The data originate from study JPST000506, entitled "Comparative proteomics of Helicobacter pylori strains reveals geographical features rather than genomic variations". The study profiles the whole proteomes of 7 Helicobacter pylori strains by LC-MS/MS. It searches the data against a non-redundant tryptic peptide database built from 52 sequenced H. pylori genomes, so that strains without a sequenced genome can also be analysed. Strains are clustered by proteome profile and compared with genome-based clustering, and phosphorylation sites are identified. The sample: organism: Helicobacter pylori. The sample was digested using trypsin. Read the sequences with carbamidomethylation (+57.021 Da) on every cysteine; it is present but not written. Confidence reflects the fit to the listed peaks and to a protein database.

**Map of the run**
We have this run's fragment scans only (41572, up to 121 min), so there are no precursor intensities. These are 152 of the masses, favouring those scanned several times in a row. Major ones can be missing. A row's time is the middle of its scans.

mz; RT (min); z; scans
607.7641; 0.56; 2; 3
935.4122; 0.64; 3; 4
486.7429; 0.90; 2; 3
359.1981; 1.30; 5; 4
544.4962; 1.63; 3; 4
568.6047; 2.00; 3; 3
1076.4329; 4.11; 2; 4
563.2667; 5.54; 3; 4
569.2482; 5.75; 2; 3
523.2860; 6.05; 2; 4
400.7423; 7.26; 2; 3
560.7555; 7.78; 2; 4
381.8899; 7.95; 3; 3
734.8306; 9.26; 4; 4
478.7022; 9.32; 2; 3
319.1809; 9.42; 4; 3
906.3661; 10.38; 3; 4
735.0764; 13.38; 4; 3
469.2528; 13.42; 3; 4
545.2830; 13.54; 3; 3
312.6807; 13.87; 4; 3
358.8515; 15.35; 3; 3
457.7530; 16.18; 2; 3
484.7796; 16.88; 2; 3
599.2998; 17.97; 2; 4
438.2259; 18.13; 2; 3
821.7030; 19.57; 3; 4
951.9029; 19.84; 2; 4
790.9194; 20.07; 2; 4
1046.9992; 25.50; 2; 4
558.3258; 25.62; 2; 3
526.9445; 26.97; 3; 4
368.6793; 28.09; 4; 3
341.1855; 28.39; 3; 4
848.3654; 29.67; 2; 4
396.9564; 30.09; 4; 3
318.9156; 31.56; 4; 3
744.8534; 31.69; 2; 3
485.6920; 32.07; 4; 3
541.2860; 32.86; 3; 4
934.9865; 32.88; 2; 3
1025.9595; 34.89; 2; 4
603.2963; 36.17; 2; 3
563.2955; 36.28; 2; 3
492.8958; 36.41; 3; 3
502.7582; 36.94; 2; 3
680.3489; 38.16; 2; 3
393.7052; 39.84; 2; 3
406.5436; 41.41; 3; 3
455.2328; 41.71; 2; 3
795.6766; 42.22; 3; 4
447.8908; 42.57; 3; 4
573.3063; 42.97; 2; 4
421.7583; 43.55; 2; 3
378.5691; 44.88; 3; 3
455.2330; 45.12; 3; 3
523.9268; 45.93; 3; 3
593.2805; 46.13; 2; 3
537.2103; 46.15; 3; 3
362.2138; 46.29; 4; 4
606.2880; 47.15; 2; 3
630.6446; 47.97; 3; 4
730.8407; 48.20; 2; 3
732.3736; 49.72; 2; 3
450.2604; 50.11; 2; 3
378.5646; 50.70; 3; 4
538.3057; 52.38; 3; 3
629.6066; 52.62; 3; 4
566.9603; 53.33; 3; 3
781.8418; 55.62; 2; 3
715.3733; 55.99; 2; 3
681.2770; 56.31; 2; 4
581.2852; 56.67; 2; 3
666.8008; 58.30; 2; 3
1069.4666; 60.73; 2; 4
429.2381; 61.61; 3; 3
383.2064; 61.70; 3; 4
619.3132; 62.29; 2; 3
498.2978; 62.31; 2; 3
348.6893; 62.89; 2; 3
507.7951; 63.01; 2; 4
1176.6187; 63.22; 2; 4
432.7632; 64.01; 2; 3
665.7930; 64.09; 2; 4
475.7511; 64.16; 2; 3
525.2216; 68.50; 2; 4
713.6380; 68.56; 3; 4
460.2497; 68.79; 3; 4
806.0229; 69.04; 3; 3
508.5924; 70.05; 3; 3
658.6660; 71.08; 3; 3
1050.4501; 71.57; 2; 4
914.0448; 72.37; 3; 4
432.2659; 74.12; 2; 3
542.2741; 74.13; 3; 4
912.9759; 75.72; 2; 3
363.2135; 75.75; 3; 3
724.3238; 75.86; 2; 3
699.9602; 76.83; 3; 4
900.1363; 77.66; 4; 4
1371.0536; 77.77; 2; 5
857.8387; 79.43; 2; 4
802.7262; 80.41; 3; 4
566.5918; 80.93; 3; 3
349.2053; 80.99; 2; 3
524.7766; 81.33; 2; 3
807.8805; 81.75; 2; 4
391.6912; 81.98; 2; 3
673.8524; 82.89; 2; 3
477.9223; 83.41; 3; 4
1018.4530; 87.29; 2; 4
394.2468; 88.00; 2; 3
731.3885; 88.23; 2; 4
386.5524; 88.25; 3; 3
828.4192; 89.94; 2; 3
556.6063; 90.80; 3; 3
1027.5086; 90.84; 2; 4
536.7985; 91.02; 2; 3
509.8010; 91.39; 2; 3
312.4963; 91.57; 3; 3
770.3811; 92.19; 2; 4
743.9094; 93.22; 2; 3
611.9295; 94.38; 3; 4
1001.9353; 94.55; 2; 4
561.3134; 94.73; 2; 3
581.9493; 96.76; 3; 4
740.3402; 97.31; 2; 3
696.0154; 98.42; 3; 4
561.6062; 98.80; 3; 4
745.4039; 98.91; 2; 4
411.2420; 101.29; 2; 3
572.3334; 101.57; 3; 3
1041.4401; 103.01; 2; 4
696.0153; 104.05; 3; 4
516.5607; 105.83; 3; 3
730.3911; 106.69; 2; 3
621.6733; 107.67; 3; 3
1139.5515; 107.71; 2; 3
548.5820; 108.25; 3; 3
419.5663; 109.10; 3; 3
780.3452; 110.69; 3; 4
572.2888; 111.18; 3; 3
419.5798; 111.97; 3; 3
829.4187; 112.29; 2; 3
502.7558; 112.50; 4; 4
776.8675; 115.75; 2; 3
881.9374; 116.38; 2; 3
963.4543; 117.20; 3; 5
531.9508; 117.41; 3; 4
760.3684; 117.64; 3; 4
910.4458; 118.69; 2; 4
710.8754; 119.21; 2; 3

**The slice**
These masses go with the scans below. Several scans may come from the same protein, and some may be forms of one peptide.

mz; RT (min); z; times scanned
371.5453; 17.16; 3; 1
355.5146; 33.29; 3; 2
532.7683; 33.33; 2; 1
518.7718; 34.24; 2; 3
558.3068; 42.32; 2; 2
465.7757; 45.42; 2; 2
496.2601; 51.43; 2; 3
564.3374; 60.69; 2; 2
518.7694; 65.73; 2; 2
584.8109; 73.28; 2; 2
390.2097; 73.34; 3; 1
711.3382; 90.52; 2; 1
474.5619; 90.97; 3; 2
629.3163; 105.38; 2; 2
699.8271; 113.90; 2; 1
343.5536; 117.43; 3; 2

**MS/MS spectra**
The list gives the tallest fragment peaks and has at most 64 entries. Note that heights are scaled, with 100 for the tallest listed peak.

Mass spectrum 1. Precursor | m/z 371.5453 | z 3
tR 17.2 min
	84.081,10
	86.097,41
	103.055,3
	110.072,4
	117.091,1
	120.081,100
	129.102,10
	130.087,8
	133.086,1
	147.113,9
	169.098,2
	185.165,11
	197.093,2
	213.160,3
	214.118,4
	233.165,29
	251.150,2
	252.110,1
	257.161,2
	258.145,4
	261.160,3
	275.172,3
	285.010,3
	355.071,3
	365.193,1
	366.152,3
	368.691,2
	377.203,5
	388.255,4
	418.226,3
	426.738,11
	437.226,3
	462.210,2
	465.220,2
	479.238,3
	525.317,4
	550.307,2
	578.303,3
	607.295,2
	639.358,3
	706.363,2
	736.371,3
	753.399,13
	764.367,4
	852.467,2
Plausible peptides:
#1 FIVNNHLQK	99%
Source protein: Transcription termination/antitermination protein NusA (nusA, P55977)
Assignments: 84.08 K-NH3 immonium, 86.10 L/I immonium, 110.07 H immonium, 120.08 F immonium, 129.10 y1-H2O, 130.09 y1-NH3, 147.11 y1, 185.17 IV-CO internal, 213.16 IV internal, 214.12 VN internal, 233.17 a2, 251.15 HL internal, 252.11 NH internal, 257.16 y2-H2O, 258.15 y2-NH3, 261.16 b2, 275.17 y2, 365.19 NHL internal, 366.15 NNH internal, 368.69 y6-NH3++, 377.20 y6++, 388.26 y3, 418.23 y7-NH3++, 426.74 y7++, 465.22 VNNH internal, 479.24 NNHL internal, 525.32 y4, 639.36 y5, 736.37 y6-NH3, 753.40 y6, 852.47 y7

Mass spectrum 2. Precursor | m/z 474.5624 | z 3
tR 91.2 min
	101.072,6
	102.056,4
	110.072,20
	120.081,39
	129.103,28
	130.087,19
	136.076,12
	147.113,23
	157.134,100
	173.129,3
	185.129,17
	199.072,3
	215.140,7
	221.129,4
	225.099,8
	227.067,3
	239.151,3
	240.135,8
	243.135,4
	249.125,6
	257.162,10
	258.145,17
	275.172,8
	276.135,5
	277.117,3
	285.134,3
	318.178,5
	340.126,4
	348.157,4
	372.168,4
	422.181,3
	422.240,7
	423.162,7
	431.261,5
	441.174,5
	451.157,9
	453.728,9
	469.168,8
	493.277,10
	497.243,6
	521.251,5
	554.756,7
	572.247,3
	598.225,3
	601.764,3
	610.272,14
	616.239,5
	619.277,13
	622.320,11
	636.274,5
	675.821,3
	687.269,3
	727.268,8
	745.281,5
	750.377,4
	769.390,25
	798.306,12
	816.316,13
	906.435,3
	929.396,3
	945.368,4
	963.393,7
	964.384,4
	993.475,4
Plausible peptides:
#1 ALEDSHFEAFQK	99%
Source protein: Transcription termination/antitermination protein NusA (nusA, P55977)
Assignments: 101.07 Q immonium, 102.06 E immonium, 110.07 H immonium, 120.08 F immonium, 129.10 y1-H2O, 130.09 y1-NH3, 147.11 y1, 157.13 a2, 185.13 b2, 215.14 LE-CO internal, 225.10 SH internal, 243.14 LE internal, 249.13 FE-CO internal, 257.16 y2-H2O, 258.15 y2-NH3, 275.17 y2, 276.14 FQ internal, 277.12 FE internal, 285.13 HF internal, 340.13 DSH internal, 348.16 FEA internal, 372.17 SHF internal, 422.24 y3, 453.73 y7++, 469.17 EDSH internal, 493.28 y4, 497.24 y8++, 554.76 y9++, 610.27 y10-H2O++, 619.28 y10++, 622.32 y5, 675.82 y11++, 769.39 y6, 929.40 b8, 993.48 y8

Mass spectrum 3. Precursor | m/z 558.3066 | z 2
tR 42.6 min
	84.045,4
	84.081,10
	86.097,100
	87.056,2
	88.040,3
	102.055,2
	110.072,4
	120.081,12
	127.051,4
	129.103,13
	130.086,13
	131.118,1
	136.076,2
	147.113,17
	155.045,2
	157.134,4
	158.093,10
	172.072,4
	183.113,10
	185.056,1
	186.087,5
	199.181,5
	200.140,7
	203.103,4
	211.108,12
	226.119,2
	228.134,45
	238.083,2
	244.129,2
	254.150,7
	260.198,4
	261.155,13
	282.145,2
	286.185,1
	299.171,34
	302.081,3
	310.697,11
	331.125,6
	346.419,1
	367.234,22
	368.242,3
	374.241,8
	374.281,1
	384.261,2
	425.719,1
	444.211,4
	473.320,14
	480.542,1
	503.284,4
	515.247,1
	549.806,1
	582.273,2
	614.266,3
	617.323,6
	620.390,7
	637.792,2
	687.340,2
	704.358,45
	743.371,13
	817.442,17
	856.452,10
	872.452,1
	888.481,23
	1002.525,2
Plausible peptides:
#1 INAISNELNK	99%
Source protein: Transcription termination/antitermination protein NusA (nusA, P55977)
Assignments: 84.05 E-H2O immonium, 84.08 K-NH3 immonium, 86.10 L/I immonium, 87.06 N immonium, 102.06 E immonium, 129.10 y1-H2O, 130.09 y1-NH3, 147.11 y1, 158.09 NA-CO internal, 186.09 NA internal, 200.14 a2, 211.11 b2-NH3, 228.13 b2, 244.13 y2-NH3, 261.16 y2, 282.15 b3-NH3, 299.17 b3, 331.13 SNE internal, 374.24 y3, 444.21 ISNE internal, 503.28 y4, 617.32 y5, 704.36 y6, 817.44 y7, 888.48 y8, 1002.53 y9

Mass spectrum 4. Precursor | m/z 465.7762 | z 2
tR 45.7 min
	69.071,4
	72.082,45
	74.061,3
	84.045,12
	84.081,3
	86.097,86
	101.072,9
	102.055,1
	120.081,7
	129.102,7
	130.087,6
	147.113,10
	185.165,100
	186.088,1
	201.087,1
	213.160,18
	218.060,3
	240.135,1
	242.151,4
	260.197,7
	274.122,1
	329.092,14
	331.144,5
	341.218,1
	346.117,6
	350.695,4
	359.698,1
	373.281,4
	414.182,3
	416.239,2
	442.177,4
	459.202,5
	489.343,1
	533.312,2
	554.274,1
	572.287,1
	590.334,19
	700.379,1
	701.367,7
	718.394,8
Plausible peptides:
#1 VIQGCLLK	99%
Source protein: Transcription termination/antitermination protein NusA (nusA, P55977)
Assignments: 72.08 V immonium, 84.05 Q-NH3 immonium, 84.08 K-NH3 immonium, 86.10 L/I immonium, 101.07 Q immonium, 129.10 y1-H2O, 130.09 y1-NH3, 147.11 y1, 185.17 a2, 186.09 QG internal, 213.16 b2, 218.06 GC internal, 242.15 IQ internal, 260.20 y2, 274.12 CL internal, 331.14 GCL internal, 341.22 b3, 346.12 QGC internal, 359.70 y6++, 373.28 y3, 416.24 y7++, 459.20 IQGC internal, 533.31 y4, 590.33 y5, 701.37 y6-NH3, 718.39 y6

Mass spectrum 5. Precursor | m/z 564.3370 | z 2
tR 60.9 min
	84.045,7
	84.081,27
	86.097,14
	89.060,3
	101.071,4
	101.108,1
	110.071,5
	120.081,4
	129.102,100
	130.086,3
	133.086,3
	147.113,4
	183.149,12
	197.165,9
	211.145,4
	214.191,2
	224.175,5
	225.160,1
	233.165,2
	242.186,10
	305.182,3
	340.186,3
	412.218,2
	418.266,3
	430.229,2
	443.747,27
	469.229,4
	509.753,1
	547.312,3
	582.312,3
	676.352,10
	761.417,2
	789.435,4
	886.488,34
Plausible peptides:
#1 KIPIEELSAK	99%
Source protein: a variant or close relative of Transcription termination/antitermination protein NusA (nusA, P55977)
Assignments: 84.05 E-H2O immonium, 84.08 K-NH3 immonium, 86.10 L/I immonium, 101.11 a1, 129.10 y1-H2O, 130.09 y1-NH3, 147.11 y1, 214.19 a2, 224.18 b2-H2O, 225.16 b2-NH3, 242.19 b2, 305.18 y3, 340.19 PIE internal, 418.27 y4, 443.75 y8++, 469.23 PIEE internal, 547.31 y5, 582.31 PIEEL internal, 676.35 y6, 789.44 y7, 886.49 y8

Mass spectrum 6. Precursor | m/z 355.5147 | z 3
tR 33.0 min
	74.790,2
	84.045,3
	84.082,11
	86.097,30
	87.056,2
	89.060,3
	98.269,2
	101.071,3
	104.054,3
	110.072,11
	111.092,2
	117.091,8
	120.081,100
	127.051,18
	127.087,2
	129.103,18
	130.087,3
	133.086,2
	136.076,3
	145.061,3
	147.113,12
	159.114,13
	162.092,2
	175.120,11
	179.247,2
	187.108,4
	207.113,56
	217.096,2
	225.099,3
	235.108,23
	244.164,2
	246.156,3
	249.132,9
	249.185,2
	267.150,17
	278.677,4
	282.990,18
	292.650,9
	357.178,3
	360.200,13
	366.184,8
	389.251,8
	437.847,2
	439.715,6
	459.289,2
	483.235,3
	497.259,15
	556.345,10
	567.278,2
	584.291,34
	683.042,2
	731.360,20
Plausible peptides:
#1 VSFFSHNAR	99%
Source protein: Transcription termination/antitermination protein NusA (nusA, P55977)
Assignments: 87.06 N immonium, 110.07 H immonium, 120.08 F immonium, 159.11 a2, 175.12 y1, 187.11 b2, 207.11 SF-CO internal, 217.10 SF-H2O internal, 225.10 SH internal, 235.11 SF internal, 246.16 y2, 249.13 y4++, 292.65 y5++, 357.18 y6-H2O++, 360.20 y3, 366.18 y6++, 439.72 y7++, 483.24 y8++, 497.26 y4, 584.29 y5, 731.36 y6

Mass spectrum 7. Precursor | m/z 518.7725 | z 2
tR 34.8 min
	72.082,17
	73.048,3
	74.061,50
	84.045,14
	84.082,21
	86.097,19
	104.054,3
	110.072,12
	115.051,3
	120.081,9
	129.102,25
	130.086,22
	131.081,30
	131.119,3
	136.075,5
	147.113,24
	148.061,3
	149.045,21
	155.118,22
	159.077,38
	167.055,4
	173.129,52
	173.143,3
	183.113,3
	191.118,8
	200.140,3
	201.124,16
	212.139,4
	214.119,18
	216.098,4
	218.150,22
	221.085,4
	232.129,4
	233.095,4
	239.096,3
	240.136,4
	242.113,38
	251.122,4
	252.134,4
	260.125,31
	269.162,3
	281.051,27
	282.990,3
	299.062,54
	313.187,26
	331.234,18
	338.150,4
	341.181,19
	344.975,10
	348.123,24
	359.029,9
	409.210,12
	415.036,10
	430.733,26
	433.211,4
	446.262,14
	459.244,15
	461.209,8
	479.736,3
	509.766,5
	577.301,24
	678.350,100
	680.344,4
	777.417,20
Plausible peptides:
#1 TGTVTMDIAK	99%
Source protein: Large ribosomal subunit protein uL1 (rplA, P56029)
Assignments: 72.08 V immonium, 74.06 a1, 84.08 K-NH3 immonium, 86.10 L/I immonium, 104.05 M immonium, 129.10 y1-H2O, 130.09 y1-NH3, 131.08 a2, 147.11 y1, 159.08 b2, 200.14 y2-H2O, 201.12 y2-NH3, 218.15 y2, 232.13 a3, 233.10 TM internal, 242.11 b3-H2O, 260.13 b3, 331.23 y3, 341.18 b4-H2O, 348.12 TMD internal, 430.73 y8-H2O++, 433.21 TVTM internal, 446.26 y4, 459.24 y9-H2O++, 461.21 TMDI internal, 509.77 prec-H2O++, 577.30 y5, 678.35 y6, 777.42 y7

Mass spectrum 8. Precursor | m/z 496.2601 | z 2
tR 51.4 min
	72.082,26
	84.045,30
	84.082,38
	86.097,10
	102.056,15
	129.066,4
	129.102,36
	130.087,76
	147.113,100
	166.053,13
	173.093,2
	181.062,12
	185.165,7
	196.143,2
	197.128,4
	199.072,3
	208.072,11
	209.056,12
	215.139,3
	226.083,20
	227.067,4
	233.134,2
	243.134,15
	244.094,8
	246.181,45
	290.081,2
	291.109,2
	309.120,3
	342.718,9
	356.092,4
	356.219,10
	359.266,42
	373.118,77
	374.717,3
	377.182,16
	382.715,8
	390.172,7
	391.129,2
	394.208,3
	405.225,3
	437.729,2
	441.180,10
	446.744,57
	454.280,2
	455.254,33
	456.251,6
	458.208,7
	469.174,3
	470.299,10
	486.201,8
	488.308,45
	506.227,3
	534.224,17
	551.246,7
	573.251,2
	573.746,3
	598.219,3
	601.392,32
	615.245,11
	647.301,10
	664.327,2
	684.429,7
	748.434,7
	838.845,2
Plausible peptides:
#1 ENM[Oxidation]LELVK	99%
Source protein: Large ribosomal subunit protein uL1 (rplA, P56029)
Assignments: 72.08 V immonium, 84.05 E-H2O immonium, 84.08 K-NH3 immonium, 86.10 L/I immonium, 102.06 a1, 129.10 y1-H2O, 130.09 y1-NH3, 147.11 y1, 215.14 LE-CO internal, 226.08 b2-H2O, 227.07 b2-NH3, 243.13 LE internal, 244.09 b2, 246.18 y2, 342.72 y6-CH4SO++, 356.22 LEL internal, 359.27 y3, 373.12 b3-H2O, 374.72 y6++, 390.17 M[Oxidation]LE internal, 391.13 b3, 470.30 y4-H2O, 486.20 b4-H2O, 488.31 y4, 601.39 y5, 615.25 b5-H2O, 684.43 y6-CH4SO, 748.43 y6

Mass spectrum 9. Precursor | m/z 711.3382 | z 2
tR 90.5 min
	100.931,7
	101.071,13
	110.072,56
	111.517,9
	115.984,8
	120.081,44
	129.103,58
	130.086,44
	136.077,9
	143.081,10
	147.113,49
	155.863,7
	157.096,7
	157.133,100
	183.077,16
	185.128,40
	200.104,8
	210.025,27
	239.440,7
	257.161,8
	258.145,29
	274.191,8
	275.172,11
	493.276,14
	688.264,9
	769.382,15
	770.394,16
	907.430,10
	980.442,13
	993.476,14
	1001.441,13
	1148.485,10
Same neutral mass as scan 2, at another charge. Shared peaks include that scan's b2, y1, y2, y4, y6 and y8.
Plausible peptides:
#1 ALEDSHFEAFQK	99%
Source protein: Transcription termination/antitermination protein NusA (nusA, P55977)
Assignments: 101.07 Q immonium, 110.07 H immonium, 120.08 F immonium, 129.10 y1-H2O, 130.09 y1-NH3, 147.11 y1, 157.13 a2, 185.13 b2, 257.16 y2-H2O, 258.15 y2-NH3, 275.17 y2, 493.28 y4, 769.38 y6, 993.48 y8

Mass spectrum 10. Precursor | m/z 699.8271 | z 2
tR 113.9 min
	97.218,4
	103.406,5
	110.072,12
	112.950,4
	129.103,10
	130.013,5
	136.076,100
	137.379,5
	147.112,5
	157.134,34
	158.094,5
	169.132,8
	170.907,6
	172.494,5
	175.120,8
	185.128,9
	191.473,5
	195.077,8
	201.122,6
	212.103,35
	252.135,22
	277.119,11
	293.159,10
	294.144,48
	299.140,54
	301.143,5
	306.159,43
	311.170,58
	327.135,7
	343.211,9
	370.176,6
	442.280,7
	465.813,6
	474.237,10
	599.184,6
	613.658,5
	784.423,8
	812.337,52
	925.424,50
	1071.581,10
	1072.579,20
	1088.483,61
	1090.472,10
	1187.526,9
Plausible peptides:
#1 NPVYINYNDMR	50%
#2 NPVYLNYNDMR	50%
Source protein: ATP-binding protein (EC547_04705, A0AB37UZP2)
Assignments, taking the likeliest candidate: 136.08 Y immonium, 158.09 y1-NH3, 175.12 y1, 195.08 b2-NH3, 212.10 b2, 293.16 b3-H2O, 294.14 b3-NH3, 306.16 y2, 311.17 b3, 474.24 b4, 812.34 y6, 925.42 y7, 1088.48 y8

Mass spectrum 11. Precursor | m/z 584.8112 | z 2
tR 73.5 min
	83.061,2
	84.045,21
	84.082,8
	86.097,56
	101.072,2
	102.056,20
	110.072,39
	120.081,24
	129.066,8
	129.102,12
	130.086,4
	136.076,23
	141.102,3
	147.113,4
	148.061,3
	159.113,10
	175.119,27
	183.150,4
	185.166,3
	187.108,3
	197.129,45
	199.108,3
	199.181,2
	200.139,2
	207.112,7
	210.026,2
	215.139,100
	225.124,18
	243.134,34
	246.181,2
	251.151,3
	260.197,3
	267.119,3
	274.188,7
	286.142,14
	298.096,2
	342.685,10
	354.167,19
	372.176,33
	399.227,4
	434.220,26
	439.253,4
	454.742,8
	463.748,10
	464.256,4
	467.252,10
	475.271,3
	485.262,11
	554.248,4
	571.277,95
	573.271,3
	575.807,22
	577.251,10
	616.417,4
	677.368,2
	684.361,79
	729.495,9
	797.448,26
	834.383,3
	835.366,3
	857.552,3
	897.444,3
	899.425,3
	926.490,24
Plausible peptides:
#1 EIEIIHCVR	99%
Source protein: a variant or close relative of Transcription termination/antitermination protein NusA (nusA, P55977)
Assignments: 84.05 E-H2O immonium, 86.10 L/I immonium, 102.06 a1, 110.07 H immonium, 175.12 y1, 215.14 a2, 225.12 b2-H2O, 243.13 b2, 251.15 IH internal, 274.19 y2, 286.14 y4++, 298.10 HC internal, 342.69 y5++, 354.17 b3-H2O, 372.18 b3, 399.23 y6++, 434.22 y3, 454.74 y7-H2O++, 463.75 y7++, 467.25 b4-H2O, 485.26 b4, 554.25 y4-NH3, 571.28 y4, 575.81 prec-H2O++, 684.36 y5, 797.45 y6, 926.49 y7

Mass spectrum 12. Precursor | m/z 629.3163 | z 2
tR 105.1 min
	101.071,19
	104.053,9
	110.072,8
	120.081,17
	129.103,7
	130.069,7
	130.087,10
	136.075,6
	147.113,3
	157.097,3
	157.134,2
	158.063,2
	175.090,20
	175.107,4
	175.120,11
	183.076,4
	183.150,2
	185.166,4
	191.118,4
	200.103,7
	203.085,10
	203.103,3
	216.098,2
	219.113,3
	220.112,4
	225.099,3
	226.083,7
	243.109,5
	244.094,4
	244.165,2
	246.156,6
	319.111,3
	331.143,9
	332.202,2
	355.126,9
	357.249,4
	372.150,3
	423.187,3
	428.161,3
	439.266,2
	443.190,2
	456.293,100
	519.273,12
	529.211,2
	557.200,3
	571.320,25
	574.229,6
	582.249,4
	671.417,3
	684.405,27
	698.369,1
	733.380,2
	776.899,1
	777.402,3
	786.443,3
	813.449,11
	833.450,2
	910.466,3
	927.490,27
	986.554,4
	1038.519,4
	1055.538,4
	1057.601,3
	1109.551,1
Plausible peptides:
#1 MAQNELDPLAR	99%
Source protein: Transcription termination/antitermination protein NusA (nusA, P55977)
Assignments: 101.07 Q immonium, 104.05 M immonium, 175.09 a2, 175.12 y1, 200.10 AQ internal, 203.09 b2, 216.10 NE-CO internal, 226.08 NE-H2O internal, 243.11 QN internal, 244.09 NE internal, 246.16 y2, 331.14 b3, 372.15 QNE internal, 428.16 b4-NH3, 439.27 y4-NH3, 443.19 AQNE internal, 456.29 y4, 519.27 y9-H2O++, 557.20 b5-NH3, 571.32 y5, 574.23 b5, 684.41 y6, 813.45 y7, 910.47 y8-NH3, 927.49 y8, 1038.52 y9-NH3, 1109.55 y10-NH3

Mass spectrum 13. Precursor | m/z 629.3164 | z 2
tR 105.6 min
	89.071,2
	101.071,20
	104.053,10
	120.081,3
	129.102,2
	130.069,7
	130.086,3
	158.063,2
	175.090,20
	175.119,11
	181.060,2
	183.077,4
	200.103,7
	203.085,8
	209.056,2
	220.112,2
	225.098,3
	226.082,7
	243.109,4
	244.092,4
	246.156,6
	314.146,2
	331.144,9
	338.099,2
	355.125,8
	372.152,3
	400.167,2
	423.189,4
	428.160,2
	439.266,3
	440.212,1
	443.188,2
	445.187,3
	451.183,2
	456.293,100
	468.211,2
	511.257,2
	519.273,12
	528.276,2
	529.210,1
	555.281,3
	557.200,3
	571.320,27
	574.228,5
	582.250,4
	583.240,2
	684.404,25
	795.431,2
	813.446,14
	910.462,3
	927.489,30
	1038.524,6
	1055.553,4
The same precursor as scan 12. Recurring here: that scan's b5, y1, y2, y4, y5, y6, y7 and y8.
Plausible peptides:
#1 MAQNELDPLAR	99%
Source protein: Transcription termination/antitermination protein NusA (nusA, P55977)
Assignments: 101.07 Q immonium, 104.05 M immonium, 175.09 a2, 175.12 y1, 200.10 AQ internal, 203.09 b2, 226.08 NE-H2O internal, 243.11 QN internal, 244.09 NE internal, 246.16 y2, 314.15 AQN internal, 331.14 b3, 372.15 QNE internal, 428.16 b4-NH3, 439.27 y4-NH3, 443.19 AQNE internal, 445.19 b4, 456.29 y4, 519.27 y9-H2O++, 528.28 y9++, 555.28 y10-NH3++, 557.20 b5-NH3, 571.32 y5, 574.23 b5, 684.40 y6, 795.43 y7-H2O, 813.45 y7, 910.46 y8-NH3, 927.49 y8, 1038.52 y9-NH3, 1055.55 y9

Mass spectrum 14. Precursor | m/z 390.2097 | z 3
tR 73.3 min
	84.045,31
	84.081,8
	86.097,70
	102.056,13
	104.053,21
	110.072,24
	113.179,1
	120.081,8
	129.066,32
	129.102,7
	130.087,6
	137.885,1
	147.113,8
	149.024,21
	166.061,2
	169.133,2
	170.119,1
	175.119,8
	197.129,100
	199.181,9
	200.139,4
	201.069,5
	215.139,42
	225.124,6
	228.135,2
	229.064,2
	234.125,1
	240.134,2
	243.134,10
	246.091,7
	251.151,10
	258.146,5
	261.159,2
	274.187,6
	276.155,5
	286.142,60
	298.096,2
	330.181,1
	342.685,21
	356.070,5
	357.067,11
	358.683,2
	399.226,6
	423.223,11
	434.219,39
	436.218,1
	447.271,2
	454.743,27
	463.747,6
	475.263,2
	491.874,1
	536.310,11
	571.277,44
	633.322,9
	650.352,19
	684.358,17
Same neutral mass as scan 11, in a different charge state and at about the same time. Recurring here: that scan's y2, y3, y4, y4++, y5, y5++, y6++ and y7++.
Plausible peptides:
#1 EIEIIHCVR	99%
Source protein: a variant or close relative of Transcription termination/antitermination protein NusA (nusA, P55977)
Assignments: 84.05 E-H2O immonium, 86.10 L/I immonium, 102.06 a1, 110.07 H immonium, 175.12 y1, 215.14 a2, 225.12 b2-H2O, 243.13 b2, 251.15 IH internal, 274.19 y2, 286.14 y4++, 298.10 HC internal, 342.69 y5++, 399.23 y6++, 434.22 y3, 454.74 y7-H2O++, 463.75 y7++, 571.28 y4, 684.36 y5

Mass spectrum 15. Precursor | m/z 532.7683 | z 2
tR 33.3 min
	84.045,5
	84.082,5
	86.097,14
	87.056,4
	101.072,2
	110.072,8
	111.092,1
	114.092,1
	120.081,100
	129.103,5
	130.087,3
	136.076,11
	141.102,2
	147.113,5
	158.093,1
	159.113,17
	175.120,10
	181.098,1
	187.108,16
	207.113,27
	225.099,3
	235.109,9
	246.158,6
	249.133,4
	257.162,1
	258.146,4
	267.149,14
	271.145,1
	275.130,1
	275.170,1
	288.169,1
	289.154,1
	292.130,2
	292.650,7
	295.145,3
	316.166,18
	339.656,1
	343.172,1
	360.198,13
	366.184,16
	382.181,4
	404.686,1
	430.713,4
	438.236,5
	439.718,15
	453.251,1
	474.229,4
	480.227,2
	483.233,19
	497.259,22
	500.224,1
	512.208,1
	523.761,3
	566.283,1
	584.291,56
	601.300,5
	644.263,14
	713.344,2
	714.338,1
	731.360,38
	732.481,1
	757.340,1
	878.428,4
Same neutral mass as scan 6, in a different charge state and at about the same time. Recurring here: that scan's y4, y4++, y5, y5++, y6, y6++, y7++ and y8++.
Plausible peptides:
#1 VSFFSHNAR	99%
Source protein: Transcription termination/antitermination protein NusA (nusA, P55977)
Assignments: 87.06 N immonium, 110.07 H immonium, 120.08 F immonium, 158.09 y1-NH3, 159.11 a2, 175.12 y1, 187.11 b2, 207.11 SF-CO internal, 225.10 SH internal, 235.11 SF internal, 246.16 y2, 249.13 y4++, 267.15 FF-CO internal, 292.65 y5++, 295.15 FF internal, 316.17 b3-H2O, 343.17 y3-NH3, 360.20 y3, 366.18 y6++, 430.71 y7-H2O++, 439.72 y7++, 474.23 y8-H2O++, 483.23 y8++, 497.26 y4, 523.76 prec-H2O++, 566.28 y5-H2O, 584.29 y5, 713.34 y6-H2O, 714.34 y6-NH3, 731.36 y6, 878.43 y7

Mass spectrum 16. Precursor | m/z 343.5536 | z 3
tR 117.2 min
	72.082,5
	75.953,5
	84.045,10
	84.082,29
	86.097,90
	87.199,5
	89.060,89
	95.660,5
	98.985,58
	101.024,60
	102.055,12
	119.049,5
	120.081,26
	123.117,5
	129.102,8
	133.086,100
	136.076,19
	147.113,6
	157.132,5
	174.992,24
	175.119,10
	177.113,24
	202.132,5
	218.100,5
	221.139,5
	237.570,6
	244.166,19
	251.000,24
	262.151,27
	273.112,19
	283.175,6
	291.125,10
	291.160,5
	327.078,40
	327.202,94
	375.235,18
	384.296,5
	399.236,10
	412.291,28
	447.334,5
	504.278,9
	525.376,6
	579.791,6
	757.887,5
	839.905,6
Plausible peptides:
#1 KGLLLELSR	99%
Source protein: Transcription termination/antitermination protein NusA (nusA, P55977)
Assignments: 84.05 E-H2O immonium, 84.08 K-NH3 immonium, 86.10 L/I immonium, 102.06 E immonium, 175.12 y1, 262.15 y2, 375.24 y3, 384.30 a4, 412.29 b4, 504.28 y4, 525.38 b5

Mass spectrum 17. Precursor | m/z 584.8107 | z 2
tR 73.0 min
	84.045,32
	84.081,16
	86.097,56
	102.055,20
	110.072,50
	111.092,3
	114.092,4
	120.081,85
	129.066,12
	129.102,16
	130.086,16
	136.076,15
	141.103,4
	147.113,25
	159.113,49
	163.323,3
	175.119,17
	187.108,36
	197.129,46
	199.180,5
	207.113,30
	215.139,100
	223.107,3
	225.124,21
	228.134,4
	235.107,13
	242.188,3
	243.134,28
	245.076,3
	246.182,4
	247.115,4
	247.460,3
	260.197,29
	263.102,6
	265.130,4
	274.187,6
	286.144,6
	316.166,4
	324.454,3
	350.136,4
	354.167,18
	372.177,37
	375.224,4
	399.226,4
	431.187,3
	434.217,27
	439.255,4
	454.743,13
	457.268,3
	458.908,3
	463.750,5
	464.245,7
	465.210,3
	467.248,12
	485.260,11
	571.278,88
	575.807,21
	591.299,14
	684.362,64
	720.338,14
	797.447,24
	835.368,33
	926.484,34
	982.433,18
The same neutral mass as scan 14, in a different charge state and at about the same time. The peaks in common include that scan's y1, y2, y3, y4, y4++, y5, y6++ and y7++.
Plausible peptides:
#1 EIEIIHCVR	99%
Source protein: a variant or close relative of Transcription termination/antitermination protein NusA (nusA, P55977)
Assignments: 84.05 E-H2O immonium, 86.10 L/I immonium, 102.06 a1, 110.07 H immonium, 175.12 y1, 215.14 a2, 225.12 b2-H2O, 243.13 b2, 274.19 y2, 286.14 y4++, 354.17 b3-H2O, 372.18 b3, 399.23 y6++, 434.22 y3, 454.74 y7-H2O++, 457.27 a4, 463.75 y7++, 467.25 b4-H2O, 485.26 b4, 571.28 y4, 575.81 prec-H2O++, 684.36 y5, 797.45 y6, 926.48 y7

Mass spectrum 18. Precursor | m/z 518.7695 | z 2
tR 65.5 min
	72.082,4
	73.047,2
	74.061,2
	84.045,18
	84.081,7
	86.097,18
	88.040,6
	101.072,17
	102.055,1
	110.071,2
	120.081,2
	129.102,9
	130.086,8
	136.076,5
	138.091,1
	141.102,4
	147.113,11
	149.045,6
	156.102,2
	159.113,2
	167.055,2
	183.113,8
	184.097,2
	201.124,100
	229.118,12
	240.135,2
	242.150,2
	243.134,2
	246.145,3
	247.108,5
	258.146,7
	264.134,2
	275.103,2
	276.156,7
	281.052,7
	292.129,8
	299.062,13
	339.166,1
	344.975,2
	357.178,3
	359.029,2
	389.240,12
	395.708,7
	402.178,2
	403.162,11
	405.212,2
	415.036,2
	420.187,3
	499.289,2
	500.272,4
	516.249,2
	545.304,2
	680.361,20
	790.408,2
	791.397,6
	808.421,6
Plausible peptides:
#1 DLQYQLEK	98%
Source protein: Transcription termination/antitermination protein NusA (nusA, P55977)
Assignments: 84.05 E-H2O immonium, 84.08 K-NH3 immonium, 86.10 L/I immonium, 88.04 a1, 101.07 Q immonium, 102.06 E immonium, 129.10 y1-H2O, 130.09 y1-NH3, 136.08 Y immonium, 147.11 y1, 201.12 a2, 229.12 b2, 242.15 LQ internal, 243.13 LE internal, 258.15 y2-H2O, 264.13 QY-CO internal, 276.16 y2, 292.13 QY internal, 339.17 b3-H2O, 357.18 b3, 389.24 y3, 395.71 y6-H2O++, 405.21 LQY internal, 420.19 QYQ internal, 499.29 y4-H2O, 500.27 y4-NH3, 680.36 y5, 790.41 y6-H2O, 791.40 y6-NH3, 808.42 y6

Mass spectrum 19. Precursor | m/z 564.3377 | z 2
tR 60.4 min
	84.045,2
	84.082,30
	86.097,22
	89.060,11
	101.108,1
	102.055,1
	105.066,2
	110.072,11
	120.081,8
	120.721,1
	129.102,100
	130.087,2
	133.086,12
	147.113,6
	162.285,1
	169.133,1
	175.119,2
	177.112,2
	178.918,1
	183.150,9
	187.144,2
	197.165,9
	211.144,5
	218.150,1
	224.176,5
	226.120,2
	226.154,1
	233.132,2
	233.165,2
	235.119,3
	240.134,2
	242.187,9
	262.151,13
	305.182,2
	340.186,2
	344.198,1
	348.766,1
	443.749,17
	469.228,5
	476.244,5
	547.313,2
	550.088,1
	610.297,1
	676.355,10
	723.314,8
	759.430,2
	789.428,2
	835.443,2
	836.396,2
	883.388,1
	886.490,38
Same precursor as scan 5. The peaks in common include scan 5's b2, y1, y3, y5, y6, y8 and y8++.
Plausible peptides:
#1 KIPIEELSAK	99%
Source protein: a variant or close relative of Transcription termination/antitermination protein NusA (nusA, P55977)
Assignments: 84.05 E-H2O immonium, 84.08 K-NH3 immonium, 86.10 L/I immonium, 101.11 a1, 102.06 E immonium, 129.10 y1-H2O, 130.09 y1-NH3, 147.11 y1, 218.15 y2, 224.18 b2-H2O, 242.19 b2, 305.18 y3, 340.19 PIE internal, 443.75 y8++, 469.23 PIEE internal, 547.31 y5, 676.36 y6, 886.49 y8

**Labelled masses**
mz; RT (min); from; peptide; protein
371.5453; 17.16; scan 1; FIVNNHLQK; nusA
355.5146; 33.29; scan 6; VSFFSHNAR; nusA
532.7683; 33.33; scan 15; VSFFSHNAR; nusA
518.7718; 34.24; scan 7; TGTVTMDIAK; rplA
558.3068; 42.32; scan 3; INAISNELNK; nusA
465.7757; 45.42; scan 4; VIQGCLLK; nusA
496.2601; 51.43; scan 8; ENM[Oxidation]LELVK; rplA
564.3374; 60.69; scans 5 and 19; KIPIEELSAK; a variant or close relative of nusA
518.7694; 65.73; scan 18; DLQYQLEK; nusA
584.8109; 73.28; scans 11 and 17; EIEIIHCVR; a variant or close relative of nusA
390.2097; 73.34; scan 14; EIEIIHCVR; a variant or close relative of nusA
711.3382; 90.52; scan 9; ALEDSHFEAFQK; nusA
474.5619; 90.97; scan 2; ALEDSHFEAFQK; nusA
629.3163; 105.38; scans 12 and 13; MAQNELDPLAR; nusA
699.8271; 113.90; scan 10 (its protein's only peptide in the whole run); NPVYINYNDMR (I or L uncertain); ATP-binding protein (A0AB37UZP2) (rests on one peptide)
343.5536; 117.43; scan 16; KGLLLELSR; nusA

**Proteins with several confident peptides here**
- Scans 1, 2, 3, 4, 5, 6, 9, 11, 12, 13, 14, 15, 16, 17, 18 and 19: 10 peptides of Transcription termination/antitermination protein NusA (nusA, P55977) or of its close relatives.
- Scans 7 and 8: 2 peptides of Large ribosomal subunit protein uL1 (rplA, P56029). These scans cover residues 143-152 and 188-195 of its 234 residues.